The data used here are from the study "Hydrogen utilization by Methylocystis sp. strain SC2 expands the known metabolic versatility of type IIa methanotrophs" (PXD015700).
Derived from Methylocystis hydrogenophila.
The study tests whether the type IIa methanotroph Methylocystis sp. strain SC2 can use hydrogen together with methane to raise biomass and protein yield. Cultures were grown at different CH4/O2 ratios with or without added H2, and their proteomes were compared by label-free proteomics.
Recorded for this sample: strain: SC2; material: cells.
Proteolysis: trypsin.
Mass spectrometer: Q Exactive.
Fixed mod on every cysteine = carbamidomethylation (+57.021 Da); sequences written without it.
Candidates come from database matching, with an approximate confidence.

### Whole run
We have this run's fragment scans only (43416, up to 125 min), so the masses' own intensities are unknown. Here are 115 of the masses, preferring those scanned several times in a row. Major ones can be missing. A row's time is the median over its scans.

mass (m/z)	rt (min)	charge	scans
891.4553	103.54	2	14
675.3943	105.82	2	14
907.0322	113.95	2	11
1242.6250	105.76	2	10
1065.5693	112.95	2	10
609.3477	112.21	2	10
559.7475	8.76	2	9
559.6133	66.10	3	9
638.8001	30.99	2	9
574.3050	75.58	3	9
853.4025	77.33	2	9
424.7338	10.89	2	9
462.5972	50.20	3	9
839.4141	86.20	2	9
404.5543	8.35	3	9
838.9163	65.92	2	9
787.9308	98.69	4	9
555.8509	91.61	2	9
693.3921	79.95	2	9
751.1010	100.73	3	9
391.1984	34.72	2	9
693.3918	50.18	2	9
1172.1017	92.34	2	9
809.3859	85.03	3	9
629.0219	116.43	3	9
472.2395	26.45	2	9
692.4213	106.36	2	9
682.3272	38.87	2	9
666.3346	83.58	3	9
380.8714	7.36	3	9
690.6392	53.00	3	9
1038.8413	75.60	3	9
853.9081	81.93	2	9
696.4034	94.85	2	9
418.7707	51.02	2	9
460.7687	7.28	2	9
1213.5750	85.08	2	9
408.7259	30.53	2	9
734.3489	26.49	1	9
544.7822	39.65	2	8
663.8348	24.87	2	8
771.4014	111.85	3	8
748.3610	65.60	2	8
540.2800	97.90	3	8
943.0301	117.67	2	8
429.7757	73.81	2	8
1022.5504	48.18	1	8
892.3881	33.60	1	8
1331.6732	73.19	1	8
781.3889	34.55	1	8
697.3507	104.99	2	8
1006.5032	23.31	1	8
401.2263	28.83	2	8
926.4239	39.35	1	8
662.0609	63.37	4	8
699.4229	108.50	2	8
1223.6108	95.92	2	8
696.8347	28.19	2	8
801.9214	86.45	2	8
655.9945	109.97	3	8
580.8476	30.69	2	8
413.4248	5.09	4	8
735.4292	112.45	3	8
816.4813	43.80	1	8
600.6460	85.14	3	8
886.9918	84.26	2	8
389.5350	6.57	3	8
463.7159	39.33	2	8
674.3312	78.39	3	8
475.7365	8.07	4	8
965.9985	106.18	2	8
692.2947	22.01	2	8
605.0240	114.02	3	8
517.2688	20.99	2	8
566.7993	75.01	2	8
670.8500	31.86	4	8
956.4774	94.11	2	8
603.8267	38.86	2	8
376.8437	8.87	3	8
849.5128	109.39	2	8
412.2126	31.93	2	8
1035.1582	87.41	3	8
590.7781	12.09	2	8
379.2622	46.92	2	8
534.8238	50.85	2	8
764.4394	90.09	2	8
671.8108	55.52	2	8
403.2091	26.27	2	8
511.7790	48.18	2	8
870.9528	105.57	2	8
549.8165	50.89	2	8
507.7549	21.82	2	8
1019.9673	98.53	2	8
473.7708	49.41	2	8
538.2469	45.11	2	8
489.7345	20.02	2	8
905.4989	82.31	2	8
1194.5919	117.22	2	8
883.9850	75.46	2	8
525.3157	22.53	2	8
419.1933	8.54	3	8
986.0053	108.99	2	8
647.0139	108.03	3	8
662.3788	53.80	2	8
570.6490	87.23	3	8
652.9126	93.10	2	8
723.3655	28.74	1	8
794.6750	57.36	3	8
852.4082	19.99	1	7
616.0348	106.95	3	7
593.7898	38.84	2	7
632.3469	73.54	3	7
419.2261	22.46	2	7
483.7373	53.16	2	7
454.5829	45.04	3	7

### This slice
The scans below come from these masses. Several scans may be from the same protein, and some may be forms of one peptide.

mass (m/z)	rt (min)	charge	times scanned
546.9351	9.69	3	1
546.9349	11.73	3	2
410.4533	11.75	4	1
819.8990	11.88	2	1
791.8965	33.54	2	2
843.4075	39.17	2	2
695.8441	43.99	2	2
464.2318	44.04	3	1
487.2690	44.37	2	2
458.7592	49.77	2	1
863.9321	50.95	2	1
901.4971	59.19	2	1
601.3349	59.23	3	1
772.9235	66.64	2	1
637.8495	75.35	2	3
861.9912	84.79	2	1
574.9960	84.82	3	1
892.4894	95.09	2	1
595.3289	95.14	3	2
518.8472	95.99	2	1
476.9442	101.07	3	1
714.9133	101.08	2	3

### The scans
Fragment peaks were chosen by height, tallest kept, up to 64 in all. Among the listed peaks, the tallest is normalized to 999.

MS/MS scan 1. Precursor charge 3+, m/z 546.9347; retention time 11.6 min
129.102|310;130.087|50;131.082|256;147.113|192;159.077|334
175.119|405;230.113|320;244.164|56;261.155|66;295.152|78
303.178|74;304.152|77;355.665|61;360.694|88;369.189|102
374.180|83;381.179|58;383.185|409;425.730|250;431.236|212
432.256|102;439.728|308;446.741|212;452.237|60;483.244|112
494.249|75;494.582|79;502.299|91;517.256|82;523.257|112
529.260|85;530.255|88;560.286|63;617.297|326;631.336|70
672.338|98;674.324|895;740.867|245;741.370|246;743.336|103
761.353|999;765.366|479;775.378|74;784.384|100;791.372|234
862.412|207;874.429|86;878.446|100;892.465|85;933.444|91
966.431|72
What each peak is:
| m/z | ion |
|---|---|
| 761.35 | y7 |
| 674.32 | y6 |
| 765.37 | b7 |
| 383.19 | b7++ |
| 175.12 | y1 |
| 159.08 | b2 |
| 617.30 | y5 |
| 439.73 | b8++ |
| 131.08 | a2 |
| 741.37 | y13++ M+1 |
| 740.87 | y13++ |
| 431.24 | y3 |
| 483.24 | b9++ |
| 523.26 | y14+++ |
| 743.34 | y7-H2O |
| 784.38 | y14++ |
| 878.45 | b8 |
| 672.34 | y12++ |
| 874.43 | y8 |
| 374.18 | b7-H2O++ |
| 494.58 | y13+++ M+1 |
| 494.25 | y13+++ |
| 775.38 | y14-H2O++ |
| 303.18 | y2 |
| 560.29 | y4 |
| 452.24 | b4 |
| 381.18 | y7++ |
Best hit: ASHRPSELSGGEQQR
ID confidence: high
Protein: ABC transporter ATP-binding protein (EHO51_03755, A0A3G8M1W6, Methylocystis rosea)

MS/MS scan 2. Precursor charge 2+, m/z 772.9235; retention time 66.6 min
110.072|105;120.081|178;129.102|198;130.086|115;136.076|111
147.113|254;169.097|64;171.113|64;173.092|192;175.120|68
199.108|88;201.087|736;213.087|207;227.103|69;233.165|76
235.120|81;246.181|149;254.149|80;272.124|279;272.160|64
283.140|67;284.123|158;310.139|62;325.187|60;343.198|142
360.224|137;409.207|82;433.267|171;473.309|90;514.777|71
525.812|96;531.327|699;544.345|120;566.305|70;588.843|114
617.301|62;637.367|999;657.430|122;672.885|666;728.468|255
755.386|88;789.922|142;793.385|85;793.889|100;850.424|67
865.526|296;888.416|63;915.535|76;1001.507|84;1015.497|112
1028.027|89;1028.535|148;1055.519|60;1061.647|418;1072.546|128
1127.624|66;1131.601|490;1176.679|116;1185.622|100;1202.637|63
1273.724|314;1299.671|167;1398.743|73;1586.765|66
What each peak is:
| m/z | ion |
|---|---|
| 637.37 | y12++ |
| 201.09 | b2 |
| 531.33 | y10++ |
| 672.89 | y13++ |
| 1061.65 | y10 |
| 1273.72 | y12 |
| 865.53 | y8 |
| 272.12 | b3 |
| 728.47 | y7 |
| 147.11 | y1 |
| 213.09 | internal-PD |
| 129.10 | y1-H2O |
| 173.09 | a2 |
| 433.27 | y8++ |
| 1299.67 | b13 |
| 284.12 | internal-APD |
| 246.18 | y2 |
| 343.20 | y3-NH3 |
| 360.22 | y3 |
| 1072.55 | b11 |
| 657.43 | y6 |
| 544.35 | y5 |
| 1176.68 | y11 |
| 130.09 | y1-NH3 |
| 588.84 | y11++ |
| 110.07 | Imm-H |
| 1185.62 | b12 |
| 473.31 | y4 |
| 1001.51 | b10 |
| 409.21 | internal-PDPV |
| 1398.74 | b14 |
| 169.10 | internal-AP |
| 888.42 | b9 |
| 310.14 | internal-PDP |
| 617.30 | internal-PDPVHA |
| 1055.52 | b11-NH3 |
Best hit: AQ(deam)APDPVHALALNVK
ID confidence: high
Protein: Elongation factor G (EHO51_02970, A0A3G8M1I0, Methylocystis rosea)

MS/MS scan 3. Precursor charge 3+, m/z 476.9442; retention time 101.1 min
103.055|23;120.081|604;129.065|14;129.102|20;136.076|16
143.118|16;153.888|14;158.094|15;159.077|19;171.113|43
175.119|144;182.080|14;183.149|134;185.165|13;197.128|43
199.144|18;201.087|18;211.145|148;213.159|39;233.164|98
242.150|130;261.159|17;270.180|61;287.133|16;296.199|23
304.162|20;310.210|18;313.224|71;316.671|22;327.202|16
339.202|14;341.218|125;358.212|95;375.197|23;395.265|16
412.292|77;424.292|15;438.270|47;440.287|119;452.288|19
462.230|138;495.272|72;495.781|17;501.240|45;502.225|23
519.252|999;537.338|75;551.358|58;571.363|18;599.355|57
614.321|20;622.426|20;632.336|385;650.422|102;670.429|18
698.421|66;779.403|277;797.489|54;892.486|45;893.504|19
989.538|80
What each peak is:
| m/z | ion |
|---|---|
| 519.25 | y5 |
| 120.08 | Imm-F |
| 632.34 | y6 |
| 779.40 | y7 |
| 211.15 | internal-PL |
| 175.12 | y1 |
| 462.23 | y4 |
| 183.15 | internal-PL-CO |
| 242.15 | b3 |
| 341.22 | b4 |
| 440.29 | b5 |
| 650.42 | b7 |
| 233.16 | internal-LF-CO |
| 358.21 | internal-PLF |
| 989.54 | y9 |
| 412.29 | a5 |
| 537.34 | b6 |
| 495.27 | y9++ |
| 313.22 | a4 |
| 270.18 | internal-GLV |
| 797.49 | b8 |
| 892.49 | y8 |
| 501.24 | y5-H2O |
| 197.13 | internal-VP |
| 171.11 | internal-GL |
| 213.16 | internal-LV |
| 375.20 | y3 |
| 502.23 | y5-NH3 |
| 316.67 | y6++ |
| 304.16 | y2 |
| 622.43 | a7 |
| 614.32 | y6-H2O |
| 159.08 | internal-SA |
| 199.14 | internal-VV |
| 310.21 | internal-VPL |
| 201.09 | internal-AE |
| 261.16 | internal-LF |
| 287.13 | y2-NH3 |
| 143.12 | internal-GL-CO |
| 158.09 | y1-NH3 |
| 129.07 | b2 |
| 185.17 | internal-LV-CO |
Best hit: AGLVVPLFIGSAER
ID confidence: high
Protein: Elongation factor G (EHO51_02970, A0A3G8M1I0, Methylocystis rosea)

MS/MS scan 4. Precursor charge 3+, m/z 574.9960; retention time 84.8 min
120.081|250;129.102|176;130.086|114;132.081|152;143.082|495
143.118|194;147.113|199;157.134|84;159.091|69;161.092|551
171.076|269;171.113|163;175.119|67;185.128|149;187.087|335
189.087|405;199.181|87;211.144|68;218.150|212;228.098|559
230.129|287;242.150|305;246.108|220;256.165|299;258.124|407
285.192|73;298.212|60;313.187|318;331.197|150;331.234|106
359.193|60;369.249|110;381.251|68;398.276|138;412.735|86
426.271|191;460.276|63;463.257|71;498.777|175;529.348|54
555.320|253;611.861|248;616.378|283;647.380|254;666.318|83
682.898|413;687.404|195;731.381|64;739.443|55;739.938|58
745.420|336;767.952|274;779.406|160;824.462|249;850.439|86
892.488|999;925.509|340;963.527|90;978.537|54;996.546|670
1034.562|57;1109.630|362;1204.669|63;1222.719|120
What each peak is:
| m/z | ion |
|---|---|
| 996.55 | y9 |
| 228.10 | b3-H2O |
| 161.09 | a2 |
| 143.08 | internal-AA |
| 682.90 | y13++ |
| 189.09 | b2 |
| 1109.63 | y10 |
| 925.51 | y8 |
| 313.19 | internal-GLAA |
| 242.15 | internal-GLA |
| 256.17 | internal-LAA |
| 767.95 | y15++ |
| 171.08 | b2-H2O |
| 647.38 | y12++ |
| 555.32 | y10++ |
| 824.46 | y7 |
| 611.86 | y11++ |
| 246.11 | b3 |
| 218.15 | y2 |
| 147.11 | y1 |
| 687.40 | y6 |
| 143.12 | internal-GL-CO |
| 129.10 | y1-H2O |
| 498.78 | y9++ |
| 171.11 | internal-GL |
| 331.20 | a4 |
| 185.13 | internal-LA |
| 1222.72 | y11 |
| 130.09 | y1-NH3 |
| 369.25 | internal-LAAL |
| 331.23 | y3 |
| 412.74 | y7++ |
| 157.13 | internal-LA-CO |
| 463.26 | y8++ |
| 460.28 | y4 |
| 359.19 | b4 |
| 298.21 | internal-ALI |
| 739.94 | y14++ M+1 |
| 739.44 | y14++ |
| 978.54 | y9-H2O |
Best hit: STGLAALIATHNLELAK
ID confidence: high
Protein: ABC transporter ATP-binding protein (EHO51_03755, A0A3G8M1W6, Methylocystis rosea)
Probable second peptide in the scan: AWFESLQLR/2 at m/z 575.31, with y1 175.12, b2 258.12, y4 529.35, y5 616.38, y6 745.42, y7 892.49

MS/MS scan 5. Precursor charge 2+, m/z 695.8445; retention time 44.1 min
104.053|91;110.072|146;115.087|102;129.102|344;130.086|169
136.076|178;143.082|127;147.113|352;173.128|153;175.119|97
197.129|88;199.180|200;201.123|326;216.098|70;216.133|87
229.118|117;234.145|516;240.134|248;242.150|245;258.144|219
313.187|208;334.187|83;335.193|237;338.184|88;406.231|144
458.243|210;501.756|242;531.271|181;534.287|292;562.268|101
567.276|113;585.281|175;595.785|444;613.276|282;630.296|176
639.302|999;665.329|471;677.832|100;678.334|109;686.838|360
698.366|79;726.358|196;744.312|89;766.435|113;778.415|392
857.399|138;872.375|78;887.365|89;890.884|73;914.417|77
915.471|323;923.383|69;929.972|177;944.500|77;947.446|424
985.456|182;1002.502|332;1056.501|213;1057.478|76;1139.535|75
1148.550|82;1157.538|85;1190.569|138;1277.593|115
What each peak is:
| m/z | ion |
|---|---|
| 639.30 | y13++ |
| 234.15 | y2 |
| 665.33 | y7 |
| 595.79 | y12++ |
| 778.42 | y8 |
| 686.84 | prec-H2O++ |
| 147.11 | y1 |
| 129.10 | y1-H2O |
| 1002.50 | y10 |
| 201.12 | b2 |
| 915.47 | y9 |
| 534.29 | y6 |
| 613.28 | b6 |
| 240.13 | b3-H2O |
| 501.76 | y10++ |
| 335.19 | y3 |
| 258.14 | b3 |
| 1056.50 | b11 |
| 458.24 | y9++ |
| 726.36 | b7 |
| 985.46 | b10 |
| 630.30 | y13-H2O++ |
| 585.28 | a6 |
| 130.09 | y1-NH3 |
| 173.13 | a2 |
| 110.07 | Imm-H |
| 406.23 | y4 |
| 1190.57 | y12 |
| 857.40 | b8 |
| 143.08 | internal-AA |
| 1277.59 | y13 |
| 567.28 | y11++ |
| 115.09 | internal-AA-CO |
| 104.05 | Imm-M |
| 338.18 | internal-SHL |
| 216.13 | y2-H2O |
| 1157.54 | b12 |
| 698.37 | a7 |
| 914.42 | b9 |
| 1139.54 | b12-H2O |
Best hit: ISGMSHLMGAATSK
ID confidence: high
Protein: Elongation factor G (EHO51_02970, A0A3G8M1I0, Methylocystis rosea)

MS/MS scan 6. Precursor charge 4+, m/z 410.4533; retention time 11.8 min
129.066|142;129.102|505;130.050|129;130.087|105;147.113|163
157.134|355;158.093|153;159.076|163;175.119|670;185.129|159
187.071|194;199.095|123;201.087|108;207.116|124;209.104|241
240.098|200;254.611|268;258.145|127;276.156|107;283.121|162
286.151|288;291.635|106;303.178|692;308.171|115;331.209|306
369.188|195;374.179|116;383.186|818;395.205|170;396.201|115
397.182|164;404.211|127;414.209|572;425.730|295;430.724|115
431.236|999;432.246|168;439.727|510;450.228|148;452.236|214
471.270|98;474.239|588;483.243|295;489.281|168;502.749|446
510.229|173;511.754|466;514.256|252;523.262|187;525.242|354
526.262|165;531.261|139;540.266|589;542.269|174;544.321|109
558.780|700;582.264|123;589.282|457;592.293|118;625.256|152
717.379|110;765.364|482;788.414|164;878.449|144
The same neutral mass as scan 1, at another charge and at about the same time. The peaks in common include scan 1's b7++, b8, b8++, b9++, y1, y2, y3 and y14+++.
What each peak is:
| m/z | ion |
|---|---|
| 431.24 | y3 |
| 383.19 | b7++ |
| 303.18 | y2 |
| 175.12 | y1 |
| 540.27 | b11++ |
| 474.24 | b9-H2O++ |
| 414.21 | y3-NH3 |
| 439.73 | b8++ |
| 765.36 | b7 |
| 511.75 | b10++ |
| 502.75 | b10-H2O++ |
| 483.24 | b9++ |
| 286.15 | y2-NH3 |
| 452.24 | b4 |
| 187.07 | internal-GE |
| 523.26 | y14+++ |
| 542.27 | y4-H2O |
| 159.08 | b2 |
| 158.09 | y1-NH3 |
| 878.45 | b8 |
| 531.26 | b11-H2O++ |
| 258.15 | internal-LSG |
| 374.18 | b7-H2O++ |
| 430.72 | b8-H2O++ |
Best hit: ASHRPSELSGGEQQR
ID confidence: high
Protein: ABC transporter ATP-binding protein (EHO51_03755, A0A3G8M1W6, Methylocystis rosea)

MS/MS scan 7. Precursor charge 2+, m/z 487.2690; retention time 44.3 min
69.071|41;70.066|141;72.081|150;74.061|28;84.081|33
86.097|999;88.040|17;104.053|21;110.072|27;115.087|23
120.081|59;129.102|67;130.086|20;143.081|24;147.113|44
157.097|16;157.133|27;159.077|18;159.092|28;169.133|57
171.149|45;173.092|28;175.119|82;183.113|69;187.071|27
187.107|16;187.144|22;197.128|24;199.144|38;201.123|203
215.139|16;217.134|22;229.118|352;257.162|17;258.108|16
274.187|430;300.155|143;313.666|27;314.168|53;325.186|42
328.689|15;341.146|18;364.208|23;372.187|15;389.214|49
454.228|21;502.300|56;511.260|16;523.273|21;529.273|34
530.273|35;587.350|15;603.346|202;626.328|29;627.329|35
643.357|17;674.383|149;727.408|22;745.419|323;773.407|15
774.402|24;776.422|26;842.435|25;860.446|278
What each peak is:
| m/z | ion |
|---|---|
| 86.10 | Imm-L/I |
| 274.19 | y2 |
| 229.12 | b2 |
| 745.42 | y7 |
| 860.45 | y8 |
| 201.12 | a2 |
| 603.35 | y5 |
| 72.08 | Imm-V |
| 674.38 | y6 |
| 300.16 | b3 |
| 175.12 | y1 |
| 502.30 | y4 |
| 389.21 | y3 |
| 173.09 | internal-AT |
| 74.06 | Imm-T |
| 187.07 | internal-DA |
| 842.44 | y8-H2O |
| 197.13 | internal-TI-H2O |
| 143.08 | internal-AA |
| 364.21 | y7-H2O++ |
| 115.09 | internal-AA-CO |
| 727.41 | y7-H2O |
| 187.14 | internal-TI-CO |
| 454.23 | b5-H2O |
| 159.08 | internal-DA-CO |
| 88.04 | Imm-D |
| 257.16 | y2-NH3 |
| 258.11 | internal-DAA |
| 215.14 | internal-TI |
| 372.19 | y3-NH3 |
| 328.69 | y6-H2O++ |
Best hit: IDAATIDVR
ID confidence: high
Protein: Elongation factor G (EHO51_02970, A0A3G8M1I0, Methylocystis rosea)

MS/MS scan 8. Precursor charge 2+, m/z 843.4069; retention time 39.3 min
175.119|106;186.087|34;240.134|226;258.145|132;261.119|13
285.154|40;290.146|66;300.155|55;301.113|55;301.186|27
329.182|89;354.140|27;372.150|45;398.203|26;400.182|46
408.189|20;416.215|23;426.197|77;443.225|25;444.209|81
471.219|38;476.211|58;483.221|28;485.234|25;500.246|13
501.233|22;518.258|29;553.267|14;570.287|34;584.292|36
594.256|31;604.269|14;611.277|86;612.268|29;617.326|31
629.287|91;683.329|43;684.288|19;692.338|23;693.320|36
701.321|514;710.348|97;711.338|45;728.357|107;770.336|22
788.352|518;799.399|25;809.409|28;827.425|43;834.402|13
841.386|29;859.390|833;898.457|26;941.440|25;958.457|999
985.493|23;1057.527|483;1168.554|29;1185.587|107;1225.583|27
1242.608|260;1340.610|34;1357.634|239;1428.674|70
What each peak is: -
Best hit: none found

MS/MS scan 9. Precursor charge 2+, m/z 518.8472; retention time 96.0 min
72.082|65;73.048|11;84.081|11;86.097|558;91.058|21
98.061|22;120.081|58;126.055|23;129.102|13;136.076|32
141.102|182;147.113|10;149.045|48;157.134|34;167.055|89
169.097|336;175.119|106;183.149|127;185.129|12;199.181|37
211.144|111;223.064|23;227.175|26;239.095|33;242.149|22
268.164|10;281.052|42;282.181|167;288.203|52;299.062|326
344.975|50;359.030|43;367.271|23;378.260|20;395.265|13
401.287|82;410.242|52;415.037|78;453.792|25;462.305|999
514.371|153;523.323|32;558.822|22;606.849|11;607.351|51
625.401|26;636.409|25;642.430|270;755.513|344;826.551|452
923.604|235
What each peak is:
| m/z | ion |
|---|---|
| 462.31 | y8++ |
| 86.10 | Imm-L/I |
| 826.55 | y7 |
| 755.51 | y6 |
| 169.10 | internal-PA |
| 642.43 | y5 |
| 923.60 | y8 |
| 141.10 | internal-PA-CO |
| 282.18 | b3 |
| 514.37 | y4 |
| 183.15 | a2 |
| 211.14 | b2 |
| 175.12 | y1 |
| 401.29 | y3 |
| 410.24 | internal-PALQ |
| 288.20 | y2 |
| 199.18 | internal-LI-CO |
| 157.13 | internal-AL-CO |
| 523.32 | b5 |
| 625.40 | y5-NH3 |
| 227.18 | internal-LI |
| 453.79 | y8-NH3++ |
| 636.41 | b6 |
| 367.27 | a4 |
| 242.15 | internal-LQ |
| 378.26 | y6++ |
| 395.27 | b4 |
| 185.13 | internal-AL |
Best hit: IPALQLILR
ID confidence: high
Protein: Elongation factor G (EHO51_02970, A0A3G8M1I0, Methylocystis rosea)

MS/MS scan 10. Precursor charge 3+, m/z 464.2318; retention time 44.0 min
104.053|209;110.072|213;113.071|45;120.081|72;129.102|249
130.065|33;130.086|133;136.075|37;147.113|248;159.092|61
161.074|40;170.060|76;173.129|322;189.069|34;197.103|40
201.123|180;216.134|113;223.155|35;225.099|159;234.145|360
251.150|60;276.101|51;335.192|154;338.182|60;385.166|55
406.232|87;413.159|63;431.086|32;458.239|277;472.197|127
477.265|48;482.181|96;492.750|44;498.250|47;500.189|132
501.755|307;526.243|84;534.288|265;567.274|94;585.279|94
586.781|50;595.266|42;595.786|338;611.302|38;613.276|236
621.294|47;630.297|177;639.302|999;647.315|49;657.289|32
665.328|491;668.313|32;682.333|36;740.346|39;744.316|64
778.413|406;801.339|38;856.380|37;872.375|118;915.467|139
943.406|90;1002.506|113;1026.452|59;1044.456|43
Same neutral mass as scan 5, at another charge and at about the same time. The peaks in common include scan 5's y8, y9, y9++, y10, y10++, y11++, y12++ and y13++.
What each peak is:
| m/z | ion |
|---|---|
| 639.30 | y13++ |
| 665.33 | y7 |
| 778.41 | y8 |
| 234.15 | y2 |
| 595.79 | y12++ |
| 173.13 | a2 |
| 501.76 | y10++ |
| 458.24 | y9++ |
| 534.29 | y6 |
| 129.10 | y1-H2O |
| 147.11 | y1 |
| 613.28 | b6 |
| 110.07 | Imm-H |
| 104.05 | Imm-M |
| 201.12 | b2 |
| 630.30 | y13-H2O++ |
| 225.10 | internal-SH |
| 335.19 | y3 |
| 915.47 | y9 |
| 130.09 | y1-NH3 |
| 216.13 | y2-H2O |
| 1002.51 | y10 |
| 567.27 | y11++ |
| 585.28 | a6 |
| 406.23 | y4 |
| 413.16 | internal-GMSH |
| 338.18 | internal-SHL |
| 251.15 | internal-HL |
| 276.10 | internal-SGM |
| 586.78 | y12-H2O++ |
| 647.32 | y7-H2O |
| 477.27 | y5 |
| 492.75 | y10-H2O++ |
| 595.27 | b6-H2O |
| 197.10 | internal-SH-CO |
| 161.07 | internal-GM-CO |
| 223.16 | internal-HL-CO |
| 189.07 | internal-GM |
Best hit: ISGMSHLMGAATSK
ID confidence: high
Protein: Elongation factor G (EHO51_02970, A0A3G8M1I0, Methylocystis rosea)

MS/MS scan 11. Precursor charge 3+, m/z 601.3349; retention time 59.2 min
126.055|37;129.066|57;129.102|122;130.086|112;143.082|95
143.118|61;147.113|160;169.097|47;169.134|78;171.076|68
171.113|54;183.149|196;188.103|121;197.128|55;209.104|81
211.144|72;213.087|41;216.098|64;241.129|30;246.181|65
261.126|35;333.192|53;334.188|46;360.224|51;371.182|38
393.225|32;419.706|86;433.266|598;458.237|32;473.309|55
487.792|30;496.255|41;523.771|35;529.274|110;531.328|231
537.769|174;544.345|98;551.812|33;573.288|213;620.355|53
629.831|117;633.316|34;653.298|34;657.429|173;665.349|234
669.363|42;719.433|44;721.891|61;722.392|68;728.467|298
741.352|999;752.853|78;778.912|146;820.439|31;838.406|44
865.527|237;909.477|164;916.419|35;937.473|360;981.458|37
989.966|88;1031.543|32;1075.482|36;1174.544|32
Relative to scan 2, this peptide measures about 257.15 Da heavier. Shared peaks include scan 2's y3, y4, y5, y6, y7, y8, y8++ and y10++. Moved by the same mass: scan 2's b2 to 458.24 (b4 here), b3 to 529.27 (b5 here).
What each peak is:
| m/z | ion |
|---|---|
| 741.35 | b7 |
| 433.27 | y8++ |
| 937.47 | b9 |
| 728.47 | y7 |
| 865.53 | y8 |
| 665.35 | b13++ |
| 531.33 | y10++ |
| 573.29 | b11++ |
| 537.77 | b10++ |
| 657.43 | y6 |
| 909.48 | a9 |
| 147.11 | y1 |
| 778.91 | b15++ |
| 129.10 | y1-H2O |
| 629.83 | b12++ |
| 130.09 | y1-NH3 |
| 529.27 | b5 |
| 544.35 | y5 |
| 419.71 | b8++ |
| 209.10 | internal-HA |
| 169.13 | internal-PV-CO |
| 722.39 | b14++ M+1 |
| 246.18 | y2 |
| 721.89 | b14++ |
| 197.13 | internal-PV |
| 473.31 | y4 |
| 360.22 | y3 |
| 169.10 | internal-AP |
| 334.19 | internal-PVH |
| 838.41 | b8 |
| 213.09 | internal-PD |
| 371.18 | b7++ |
| 393.23 | internal-HALA |
| 458.24 | b4 |
| 241.13 | b2-NH3 |
Best hit: TRAQ(deam)APDPVHALALNVK
ID confidence: high
Protein: Elongation factor G (EHO51_02970, A0A3G8M1I0, Methylocystis rosea)

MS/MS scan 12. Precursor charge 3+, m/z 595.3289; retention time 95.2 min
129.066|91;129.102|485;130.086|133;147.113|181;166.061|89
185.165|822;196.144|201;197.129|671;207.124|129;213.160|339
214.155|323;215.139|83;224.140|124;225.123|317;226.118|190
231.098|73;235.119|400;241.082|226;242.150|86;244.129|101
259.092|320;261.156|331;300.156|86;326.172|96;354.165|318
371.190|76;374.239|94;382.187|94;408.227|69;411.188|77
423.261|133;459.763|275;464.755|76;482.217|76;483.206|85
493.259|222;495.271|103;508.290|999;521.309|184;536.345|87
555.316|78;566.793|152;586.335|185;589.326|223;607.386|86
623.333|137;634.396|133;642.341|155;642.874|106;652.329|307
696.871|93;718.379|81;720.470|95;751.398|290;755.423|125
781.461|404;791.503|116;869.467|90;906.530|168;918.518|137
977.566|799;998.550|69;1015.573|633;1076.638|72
What each peak is:
| m/z | ion |
|---|---|
| 508.29 | y8++ |
| 197.13 | internal-VP |
| 1015.57 | y8 |
| 129.10 | y1-H2O |
| 781.46 | y6 |
| 235.12 | internal-PH |
| 261.16 | y2 |
| 214.16 | a2 |
| 259.09 | internal-EE |
| 354.17 | b3-NH3 |
| 225.12 | b2-NH3 |
| 652.33 | b6-H2O |
| 751.40 | b7-H2O |
| 459.76 | y7++ |
| 241.08 | internal-EE-H2O |
| 589.33 | prec-H2O+++ |
| 493.26 | b9-H2O++ |
| 586.34 | y10++ |
| 521.31 | y4 |
| 147.11 | y1 |
| 642.34 | internal-PHFIF |
| 566.79 | b10-H2O++ |
| 918.52 | y7 |
| 623.33 | b11-H2O++ |
| 130.09 | y1-NH3 |
| 634.40 | y5 |
| 207.12 | internal-PH-CO |
| 755.42 | internal-PHFIFL |
| 224.14 | b2-H2O |
| 642.87 | y11++ |
| 495.27 | internal-PHFI |
| 244.13 | y2-NH3 |
| 374.24 | y3 |
| 382.19 | internal-PHF |
| 696.87 | b12-H2O++ |
| 300.16 | internal-ELG |
| 242.15 | b2 |
| 483.21 | b4-NH3 |
| 371.19 | b3 |
| 231.10 | internal-EE-CO |
| 408.23 | internal-FIF |
| 998.55 | y8-NH3 |
Best hit: QLEELGVPHFIFLNK
ID confidence: high
Protein: Elongation factor G (EHO51_02970, A0A3G8M1I0, Methylocystis rosea)

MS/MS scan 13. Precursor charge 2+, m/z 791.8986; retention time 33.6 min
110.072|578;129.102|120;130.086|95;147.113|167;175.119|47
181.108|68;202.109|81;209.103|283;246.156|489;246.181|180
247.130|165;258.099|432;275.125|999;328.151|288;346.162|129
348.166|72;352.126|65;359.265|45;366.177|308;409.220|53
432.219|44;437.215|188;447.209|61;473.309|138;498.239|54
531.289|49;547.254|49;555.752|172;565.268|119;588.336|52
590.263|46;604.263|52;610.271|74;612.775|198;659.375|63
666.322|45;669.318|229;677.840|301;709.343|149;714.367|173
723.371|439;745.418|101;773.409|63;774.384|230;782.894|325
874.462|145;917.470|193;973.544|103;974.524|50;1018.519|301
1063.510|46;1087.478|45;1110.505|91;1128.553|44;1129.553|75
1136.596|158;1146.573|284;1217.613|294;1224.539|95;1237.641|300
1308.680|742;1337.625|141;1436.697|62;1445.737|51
What each peak is:
| m/z | ion |
|---|---|
| 110.07 | Imm-H |
| 246.16 | y2 |
| 782.89 | prec-H2O++ |
| 366.18 | b3 |
| 677.84 | y13++ |
| 1018.52 | y10 |
| 1217.61 | y12 |
| 1146.57 | y11 |
| 669.32 | b13++ |
| 917.47 | y9 |
| 437.22 | b4 |
| 1337.63 | b13 |
| 565.27 | b5 |
| 745.42 | y7 |
| 1129.55 | y11-NH3 |
| 348.17 | b3-H2O |
| 409.22 | a4 |
| 531.29 | y5 |
| 175.12 | y1 |
| 666.32 | b6 |
| 1128.55 | y11-H2O |
| 432.22 | y4 |
Best hit: LDHAQTGDTIVADAR
ID confidence: medium
Also possible: LDHAQTGDTLVADAR [very low]
I/L variants: identical fragment masses.
Protein: Elongation factor G (EHO51_02970, A0A3G8M1I0, Methylocystis rosea)

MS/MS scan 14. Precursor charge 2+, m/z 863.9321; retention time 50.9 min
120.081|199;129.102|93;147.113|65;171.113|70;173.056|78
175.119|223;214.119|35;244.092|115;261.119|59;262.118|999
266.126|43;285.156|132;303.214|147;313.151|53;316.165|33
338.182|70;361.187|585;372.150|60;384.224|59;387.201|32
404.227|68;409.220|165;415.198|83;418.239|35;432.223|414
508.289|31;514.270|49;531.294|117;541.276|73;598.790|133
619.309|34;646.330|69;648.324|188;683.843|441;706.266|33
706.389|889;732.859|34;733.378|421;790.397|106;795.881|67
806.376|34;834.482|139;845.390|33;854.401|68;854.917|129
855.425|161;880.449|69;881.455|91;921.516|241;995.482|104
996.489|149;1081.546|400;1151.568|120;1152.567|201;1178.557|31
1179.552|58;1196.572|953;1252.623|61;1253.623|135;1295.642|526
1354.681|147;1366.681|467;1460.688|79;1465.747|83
What each peak is:
| m/z | ion |
|---|---|
| 262.12 | b2 |
| 1196.57 | y10 |
| 706.39 | y6 |
| 361.19 | b3 |
| 1295.64 | y11 |
| 1366.68 | y12 |
| 683.84 | y12++ |
| 733.38 | y13++ |
| 432.22 | b4 |
| 1081.55 | y9 |
| 921.52 | y8 |
| 175.12 | y1 |
| 120.08 | Imm-F |
| 648.32 | y11++ |
| 409.22 | y3 |
| 855.43 | prec-NH3++ |
| 834.48 | y7 |
| 598.79 | y10++ |
| 285.16 | internal-NVA |
| 531.29 | b5 |
| 790.40 | y14++ |
| 1465.75 | y13 |
| 415.20 | b4-NH3 |
| 541.28 | y9++ |
| 171.11 | internal-VA |
| 338.18 | y2 |
| 404.23 | a4 |
| 384.22 | internal-NVAV |
| 1179.55 | y10-NH3 |
| 514.27 | b5-NH3 |
| 214.12 | internal-NV |
| 1178.56 | y10-H2O |
| 508.29 | y4 |
Best hit: FNVAVDCSKPTVAYR
ID confidence: high
Protein: Elongation factor G (EHO51_02970, A0A3G8M1I0, Methylocystis rosea)

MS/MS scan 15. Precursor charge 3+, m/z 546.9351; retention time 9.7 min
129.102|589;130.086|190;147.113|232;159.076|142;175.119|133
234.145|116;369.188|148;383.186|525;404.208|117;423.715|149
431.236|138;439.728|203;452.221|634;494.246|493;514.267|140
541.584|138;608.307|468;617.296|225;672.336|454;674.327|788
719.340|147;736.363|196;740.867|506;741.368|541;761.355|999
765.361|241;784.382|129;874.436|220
The same neutral mass as scan 6, at another charge, but 2 min earlier. Recurring here: that scan's b2, b7, b7++, b8++, y1 and y3.
What each peak is:
| m/z | ion |
|---|---|
| 761.36 | y7 |
| 674.33 | y6 |
| 741.37 | y13++ M+1 |
| 383.19 | b7++ |
| 740.87 | y13++ |
| 494.25 | y13+++ |
| 672.34 | y12++ |
| 765.36 | b7 |
| 617.30 | y5 |
| 874.44 | y8 |
| 439.73 | b8++ |
| 159.08 | b2 |
| 431.24 | y3 |
| 175.12 | y1 |
| 784.38 | y14++ |
Best hit: ASHRPSELSGGEQQR
ID confidence: high
Protein: ABC transporter ATP-binding protein (EHO51_03755, A0A3G8M1W6, Methylocystis rosea)

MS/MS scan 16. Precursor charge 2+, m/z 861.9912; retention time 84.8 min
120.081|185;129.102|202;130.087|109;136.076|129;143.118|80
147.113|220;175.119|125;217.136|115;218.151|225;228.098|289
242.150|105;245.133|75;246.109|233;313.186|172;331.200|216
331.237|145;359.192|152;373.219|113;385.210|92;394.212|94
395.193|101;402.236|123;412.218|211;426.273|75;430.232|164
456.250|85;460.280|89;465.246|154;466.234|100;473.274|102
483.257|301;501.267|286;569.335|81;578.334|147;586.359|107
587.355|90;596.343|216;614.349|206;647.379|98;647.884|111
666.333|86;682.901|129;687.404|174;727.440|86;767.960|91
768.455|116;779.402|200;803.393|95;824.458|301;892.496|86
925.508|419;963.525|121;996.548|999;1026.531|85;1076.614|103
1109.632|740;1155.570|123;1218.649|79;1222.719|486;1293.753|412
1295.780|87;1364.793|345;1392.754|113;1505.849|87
The same neutral mass as scan 4, in a different charge state and at about the same time. The peaks in common include that scan's y7, y8, y9, y10, y11, y12++, y13++ and y15++.
What each peak is:
| m/z | ion |
|---|---|
| 996.55 | y9 |
| 1109.63 | y10 |
| 1222.72 | y11 |
| 925.51 | y8 |
| 1293.75 | y12 |
| 1364.79 | y13 |
| 483.26 | b6-H2O |
| 824.46 | y7 |
| 228.10 | b3-H2O |
| 501.27 | b6 |
| 246.11 | b3 |
| 218.15 | y2 |
| 147.11 | y1 |
| 331.20 | a4 |
| 596.34 | b7-H2O |
| 412.22 | b5-H2O |
| 614.35 | b7 |
| 129.10 | y1-H2O |
| 687.40 | y6 |
| 313.19 | internal-GLAA |
| 430.23 | b5 |
| 359.19 | b4 |
| 331.24 | y3 |
| 682.90 | y13++ |
| 402.24 | a5 |
| 768.46 | y15++ M+1 |
| 1392.75 | b14 |
| 647.88 | y12++ M+1 |
| 130.09 | y1-NH3 |
| 586.36 | a7 |
| 242.15 | internal-GLA |
| 473.27 | a6 |
| 647.38 | y12++ |
| 767.96 | y15++ |
| 460.28 | y4 |
| 1505.85 | b15 |
| 727.44 | b8 |
Best hit: STGLAALIATHNLELAK
ID confidence: high
Protein: ABC transporter ATP-binding protein (EHO51_03755, A0A3G8M1W6, Methylocystis rosea)

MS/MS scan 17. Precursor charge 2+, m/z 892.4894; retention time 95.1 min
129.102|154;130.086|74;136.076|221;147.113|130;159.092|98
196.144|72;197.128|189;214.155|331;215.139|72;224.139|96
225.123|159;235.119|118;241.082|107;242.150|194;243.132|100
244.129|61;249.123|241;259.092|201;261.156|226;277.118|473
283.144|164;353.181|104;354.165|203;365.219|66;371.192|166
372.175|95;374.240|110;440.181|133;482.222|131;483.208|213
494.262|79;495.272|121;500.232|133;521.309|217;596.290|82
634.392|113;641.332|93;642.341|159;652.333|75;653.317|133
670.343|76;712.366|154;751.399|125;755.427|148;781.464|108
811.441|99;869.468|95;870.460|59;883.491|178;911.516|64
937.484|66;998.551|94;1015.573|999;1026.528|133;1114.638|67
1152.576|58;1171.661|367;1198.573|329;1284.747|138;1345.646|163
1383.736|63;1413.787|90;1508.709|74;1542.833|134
Same neutral mass as scan 12, in a different charge state and at about the same time. The peaks in common include scan 12's b3, y1, y2, y3, y4, y5, y6 and y8.
What each peak is:
| m/z | ion |
|---|---|
| 1015.57 | y8 |
| 1171.66 | y10 |
| 214.16 | a2 |
| 261.16 | y2 |
| 521.31 | y4 |
| 483.21 | b4-NH3 |
| 354.17 | b3-NH3 |
| 259.09 | internal-EE |
| 242.15 | b2 |
| 197.13 | internal-VP |
| 883.49 | prec-H2O++ |
| 371.19 | b3 |
| 642.34 | internal-PHFIF |
| 225.12 | b2-NH3 |
| 129.10 | y1-H2O |
| 755.43 | internal-PHFIFL |
| 1284.75 | y11 |
| 1542.83 | y13 |
| 500.23 | b4 |
| 653.32 | b6-NH3 |
| 482.22 | b4-H2O |
| 147.11 | y1 |
| 751.40 | b7-H2O |
| 495.27 | internal-PHFI |
| 235.12 | internal-PH |
| 634.39 | y5 |
| 374.24 | y3 |
| 781.46 | y6 |
| 241.08 | internal-EE-H2O |
| 353.18 | b3-H2O |
| 243.13 | internal-LE |
| 224.14 | b2-H2O |
| 372.18 | internal-LEE |
| 998.55 | y8-NH3 |
| 1413.79 | y12 |
| 596.29 | b5-NH3 |
| 670.34 | b6 |
| 652.33 | b6-H2O |
| 130.09 | y1-NH3 |
| 215.14 | internal-LE-CO |
| 1114.64 | y9 |
| 244.13 | y2-NH3 |
Best hit: QLEELGVPHFIFLNK
ID confidence: high
Protein: Elongation factor G (EHO51_02970, A0A3G8M1I0, Methylocystis rosea)
Probable second peptide in the scan: FEYFGDSQVAFEAFK/2 at m/z 892.91, with b2 277.12, y3 365.22, b3 440.18, y4 494.26, y5 641.33, y6 712.37, y9 1026.53, y11 1198.57, y12 1345.65, y13 1508.71

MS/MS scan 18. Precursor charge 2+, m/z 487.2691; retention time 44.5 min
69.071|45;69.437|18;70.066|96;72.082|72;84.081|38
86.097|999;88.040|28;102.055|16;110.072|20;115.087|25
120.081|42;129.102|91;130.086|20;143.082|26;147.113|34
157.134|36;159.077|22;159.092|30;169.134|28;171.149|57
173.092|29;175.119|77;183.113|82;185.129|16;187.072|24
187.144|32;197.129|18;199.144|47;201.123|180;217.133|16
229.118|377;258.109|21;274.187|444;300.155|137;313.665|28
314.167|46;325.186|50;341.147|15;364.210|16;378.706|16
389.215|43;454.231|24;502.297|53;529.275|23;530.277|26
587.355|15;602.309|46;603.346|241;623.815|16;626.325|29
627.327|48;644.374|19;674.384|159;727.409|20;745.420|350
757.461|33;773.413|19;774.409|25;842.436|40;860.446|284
The same precursor as scan 7 and at about the same time. Recurring here: that scan's y1, y2, y3, y4, y5, y6, y7 and y8.
What each peak is:
| m/z | ion |
|---|---|
| 86.10 | Imm-L/I |
| 274.19 | y2 |
| 229.12 | b2 |
| 745.42 | y7 |
| 860.45 | y8 |
| 603.35 | y5 |
| 201.12 | a2 |
| 674.38 | y6 |
| 300.16 | b3 |
| 175.12 | y1 |
| 72.08 | Imm-V |
| 502.30 | y4 |
| 389.22 | y3 |
| 842.44 | y8-H2O |
| 173.09 | internal-AT |
| 88.04 | Imm-D |
| 143.08 | internal-AA |
| 115.09 | internal-AA-CO |
| 187.07 | internal-DA |
| 454.23 | b5-H2O |
| 159.08 | internal-DA-CO |
| 258.11 | internal-DAA |
| 727.41 | y7-H2O |
| 364.21 | y7-H2O++ |
Best hit: IDAATIDVR
ID confidence: high
Protein: Elongation factor G (EHO51_02970, A0A3G8M1I0, Methylocystis rosea)

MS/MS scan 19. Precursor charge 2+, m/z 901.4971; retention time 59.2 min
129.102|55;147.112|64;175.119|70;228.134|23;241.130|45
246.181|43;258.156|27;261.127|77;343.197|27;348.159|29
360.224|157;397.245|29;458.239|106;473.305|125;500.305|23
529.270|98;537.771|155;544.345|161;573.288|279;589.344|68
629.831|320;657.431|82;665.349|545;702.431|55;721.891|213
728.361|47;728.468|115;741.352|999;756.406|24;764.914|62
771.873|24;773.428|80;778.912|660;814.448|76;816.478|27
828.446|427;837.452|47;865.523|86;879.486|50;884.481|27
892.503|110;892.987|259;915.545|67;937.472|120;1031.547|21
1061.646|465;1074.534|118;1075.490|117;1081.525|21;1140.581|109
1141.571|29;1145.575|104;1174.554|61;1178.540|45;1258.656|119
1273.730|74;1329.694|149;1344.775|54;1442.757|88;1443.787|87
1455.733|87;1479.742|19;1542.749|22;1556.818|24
Same neutral mass as scan 11, at another charge and at about the same time. Shared peaks include that scan's y1, y2, y3, y4, y5, y6, y7 and y8.
What each peak is:
| m/z | ion |
|---|---|
| 741.35 | b7 |
| 778.91 | b15++ |
| 665.35 | b13++ |
| 1061.65 | y10 |
| 828.45 | b16++ |
| 629.83 | b12++ |
| 573.29 | b11++ |
| 892.99 | prec-NH3++ |
| 721.89 | b14++ |
| 544.35 | y5 |
| 360.22 | y3 |
| 537.77 | b10++ |
| 1329.69 | b13 |
| 473.31 | y4 |
| 937.47 | b9 |
| 1258.66 | b12 |
| 1074.53 | b10 |
| 728.47 | y7 |
| 892.50 | prec-H2O++ |
| 458.24 | b4 |
| 1145.58 | b11 |
| 529.27 | b5 |
| 865.52 | y8 |
| 657.43 | y6 |
| 1273.73 | y12 |
| 589.34 | internal-PVHALA |
| 147.11 | y1 |
| 129.10 | y1-H2O |
| 1344.78 | y13 |
| 241.13 | b2-NH3 |
| 246.18 | y2 |
| 343.20 | y3-NH3 |
| 258.16 | b2 |
| 1556.82 | b15 |
| 228.13 | internal-LN |
Best hit: TRAQ(deam)APDPVHALALNVK
ID confidence: high
Protein: Elongation factor G (EHO51_02970, A0A3G8M1I0, Methylocystis rosea)

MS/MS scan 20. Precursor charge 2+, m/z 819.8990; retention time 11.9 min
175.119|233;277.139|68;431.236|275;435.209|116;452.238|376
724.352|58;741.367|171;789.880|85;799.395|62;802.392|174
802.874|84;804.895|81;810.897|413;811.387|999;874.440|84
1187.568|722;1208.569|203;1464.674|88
Same neutral mass as scan 15, in a different charge state, but 2 min later. Shared peaks include scan 15's y1, y3 and y8.
What each peak is:
| m/z | ion |
|---|---|
| 811.39 | prec-NH3++ |
| 1187.57 | y11 |
| 810.90 | prec-H2O++ |
| 452.24 | b4 |
| 431.24 | y3 |
| 175.12 | y1 |
| 1208.57 | b12 |
| 435.21 | b4-NH3 |
| 1464.67 | b14 |
| 874.44 | y8 |
Best hit: ASHRPSELSGGEQQR
ID confidence: fairly high
Protein: ABC transporter ATP-binding protein (EHO51_03755, A0A3G8M1W6, Methylocystis rosea)

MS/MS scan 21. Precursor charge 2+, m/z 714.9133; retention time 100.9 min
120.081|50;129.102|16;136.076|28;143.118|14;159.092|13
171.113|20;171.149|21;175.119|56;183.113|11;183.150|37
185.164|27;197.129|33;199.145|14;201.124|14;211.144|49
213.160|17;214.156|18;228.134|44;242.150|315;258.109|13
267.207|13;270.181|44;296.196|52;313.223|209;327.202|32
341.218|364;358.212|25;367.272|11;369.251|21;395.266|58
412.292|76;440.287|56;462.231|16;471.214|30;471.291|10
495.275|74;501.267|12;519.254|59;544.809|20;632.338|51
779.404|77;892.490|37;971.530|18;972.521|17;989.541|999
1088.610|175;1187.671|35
Same neutral mass as scan 3, at another charge and at about the same time. Recurring here: scan 3's y1, y4, y5, y6, y7, y8, y9 and y9++.
What each peak is:
| m/z | ion |
|---|---|
| 989.54 | y9 |
| 341.22 | b4 |
| 242.15 | b3 |
| 313.22 | a4 |
| 1088.61 | y10 |
| 779.40 | y7 |
| 412.29 | a5 |
| 495.28 | y9++ |
| 519.25 | y5 |
| 440.29 | b5 |
| 175.12 | y1 |
| 296.20 | internal-VVP |
| 632.34 | y6 |
| 120.08 | Imm-F |
| 211.14 | internal-PL |
| 270.18 | internal-GLV |
| 892.49 | y8 |
| 183.15 | internal-PL-CO |
| 1187.67 | y11 |
| 197.13 | internal-VP |
| 185.16 | internal-LV-CO |
| 358.21 | internal-PLF |
| 369.25 | internal-GLVV |
| 171.15 | internal-VV-CO |
| 171.11 | internal-GL |
| 544.81 | y10++ |
| 214.16 | a3 |
| 971.53 | y9-H2O |
| 972.52 | y9-NH3 |
| 213.16 | internal-LV |
| 462.23 | y4 |
| 143.12 | internal-GL-CO |
| 199.15 | internal-VV |
Best hit: AGLVVPLFIGSAER
ID confidence: high
Protein: Elongation factor G (EHO51_02970, A0A3G8M1I0, Methylocystis rosea)

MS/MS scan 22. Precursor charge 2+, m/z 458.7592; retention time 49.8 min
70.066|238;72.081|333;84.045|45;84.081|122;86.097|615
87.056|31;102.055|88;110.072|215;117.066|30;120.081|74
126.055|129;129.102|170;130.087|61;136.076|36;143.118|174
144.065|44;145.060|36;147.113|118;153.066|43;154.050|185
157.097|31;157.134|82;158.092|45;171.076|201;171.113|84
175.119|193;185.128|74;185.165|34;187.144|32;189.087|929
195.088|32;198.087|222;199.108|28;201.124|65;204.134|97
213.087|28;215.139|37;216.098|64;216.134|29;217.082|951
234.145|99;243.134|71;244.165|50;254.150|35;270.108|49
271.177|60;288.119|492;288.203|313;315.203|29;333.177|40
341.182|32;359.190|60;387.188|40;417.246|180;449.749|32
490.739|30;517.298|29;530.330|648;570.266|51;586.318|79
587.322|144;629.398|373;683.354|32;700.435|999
What each peak is:
| m/z | ion |
|---|---|
| 700.44 | y6 |
| 217.08 | b2 |
| 189.09 | a2 |
| 530.33 | y4 |
| 86.10 | Imm-L/I |
| 288.12 | b3 |
| 629.40 | y5 |
| 72.08 | Imm-V |
| 288.20 | y2 |
| 175.12 | y1 |
| 417.25 | y3 |
| 143.12 | internal-AV-CO |
| 102.06 | Imm-E |
| 171.11 | internal-AV |
| 243.13 | internal-LE |
| 271.18 | y2-NH3 |
| 359.19 | a4 |
| 270.11 | b3-H2O |
| 158.09 | y1-NH3 |
| 84.05 | Imm-E-H2O |
| 387.19 | b4 |
| 215.14 | internal-LE-CO |
| 449.75 | prec-H2O++ |
| 315.20 | y5++ |
Best hit: SEAVLELR
ID confidence: high
Protein: a variant or close relative of ABC transporter ATP-binding protein (EHO51_03755, A0A3G8M1W6, Methylocystis rosea)

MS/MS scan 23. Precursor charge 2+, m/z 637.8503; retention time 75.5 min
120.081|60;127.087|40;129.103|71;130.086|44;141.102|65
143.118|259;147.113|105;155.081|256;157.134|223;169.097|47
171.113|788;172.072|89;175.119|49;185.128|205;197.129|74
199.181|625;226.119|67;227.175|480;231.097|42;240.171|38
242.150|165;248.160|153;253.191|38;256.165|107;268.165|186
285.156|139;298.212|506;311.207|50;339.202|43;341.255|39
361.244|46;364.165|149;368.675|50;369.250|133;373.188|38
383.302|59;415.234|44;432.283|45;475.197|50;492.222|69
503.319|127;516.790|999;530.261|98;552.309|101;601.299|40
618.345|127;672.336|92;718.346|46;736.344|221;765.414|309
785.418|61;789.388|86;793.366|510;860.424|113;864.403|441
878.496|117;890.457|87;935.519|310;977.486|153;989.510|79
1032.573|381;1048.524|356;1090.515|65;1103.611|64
What each peak is:
| m/z | ion |
|---|---|
| 199.18 | a2 |
| 793.37 | y7 |
| 298.21 | b3 |
| 227.18 | b2 |
| 864.40 | y8 |
| 1048.52 | y10 |
| 736.34 | y6 |
| 242.15 | internal-LAG |
| 977.49 | y9 |
| 364.17 | y3 |
| 369.25 | internal-IALA |
| 256.17 | internal-ALA |
| 147.11 | y1 |
| 129.10 | y1-H2O |
| 492.22 | y4 |
| 226.12 | internal-AGP |
| 120.08 | Imm-F |
| 475.20 | y4-NH3 |
| 368.68 | y6++ |
| 130.09 | y1-NH3 |
| 339.20 | internal-LAGP |
| 373.19 | internal-PFQ |
Best hit: LIALAGPFQCGK
ID confidence: high
Protein: Elongation factor G (EHO51_02970, A0A3G8M1I0, Methylocystis rosea)

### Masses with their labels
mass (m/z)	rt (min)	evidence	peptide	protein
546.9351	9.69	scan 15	ASHRPSELSGGEQQR	ABC transporter ATP-binding protein (A0A3G8M1W6)
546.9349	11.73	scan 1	ASHRPSELSGGEQQR	ABC transporter ATP-binding protein (A0A3G8M1W6)
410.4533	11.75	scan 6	ASHRPSELSGGEQQR	ABC transporter ATP-binding protein (A0A3G8M1W6)
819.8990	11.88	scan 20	ASHRPSELSGGEQQR	ABC transporter ATP-binding protein (A0A3G8M1W6)
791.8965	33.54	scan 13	LDHAQTGDTIVADAR (I or L uncertain)	Elongation factor G (A0A3G8M1I0)
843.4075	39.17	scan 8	no label	-
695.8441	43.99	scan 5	ISGMSHLMGAATSK	Elongation factor G (A0A3G8M1I0)
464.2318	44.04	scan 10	ISGMSHLMGAATSK	Elongation factor G (A0A3G8M1I0)
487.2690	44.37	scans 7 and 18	IDAATIDVR	Elongation factor G (A0A3G8M1I0)
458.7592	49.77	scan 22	SEAVLELR	a variant or close relative of ABC transporter ATP-binding protein (A0A3G8M1W6)
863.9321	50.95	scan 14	FNVAVDCSKPTVAYR	Elongation factor G (A0A3G8M1I0)
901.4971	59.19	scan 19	TRAQ(deam)APDPVHALALNVK	Elongation factor G (A0A3G8M1I0)
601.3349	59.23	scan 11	TRAQ(deam)APDPVHALALNVK	Elongation factor G (A0A3G8M1I0)
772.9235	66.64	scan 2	AQ(deam)APDPVHALALNVK	Elongation factor G (A0A3G8M1I0)
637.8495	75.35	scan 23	LIALAGPFQCGK	Elongation factor G (A0A3G8M1I0)
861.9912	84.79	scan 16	STGLAALIATHNLELAK	ABC transporter ATP-binding protein (A0A3G8M1W6)
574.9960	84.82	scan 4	STGLAALIATHNLELAK	ABC transporter ATP-binding protein (A0A3G8M1W6)
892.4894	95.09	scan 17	QLEELGVPHFIFLNK	Elongation factor G (A0A3G8M1I0)
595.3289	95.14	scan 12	QLEELGVPHFIFLNK	Elongation factor G (A0A3G8M1I0)
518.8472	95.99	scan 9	IPALQLILR	Elongation factor G (A0A3G8M1I0)
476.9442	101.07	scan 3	AGLVVPLFIGSAER	Elongation factor G (A0A3G8M1I0)
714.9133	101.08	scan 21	AGLVVPLFIGSAER	Elongation factor G (A0A3G8M1I0)

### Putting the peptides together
- Scans 1, 4, 6, 15, 16, 20 and 22: 3 peptides of ABC transporter ATP-binding protein (EHO51_03755, A0A3G8M1W6, Methylocystis rosea) or of its close relatives.
- Scans 2, 3, 5, 7, 9, 10, 11, 12, 13, 14, 17, 18, 19, 21 and 23: 10 peptides of Elongation factor G (EHO51_02970, A0A3G8M1I0, Methylocystis rosea). These scans cover residues 25-36, 126-158, 261-274, 348-361, 376-390, 399-415 and 469-483 of its 699 residues.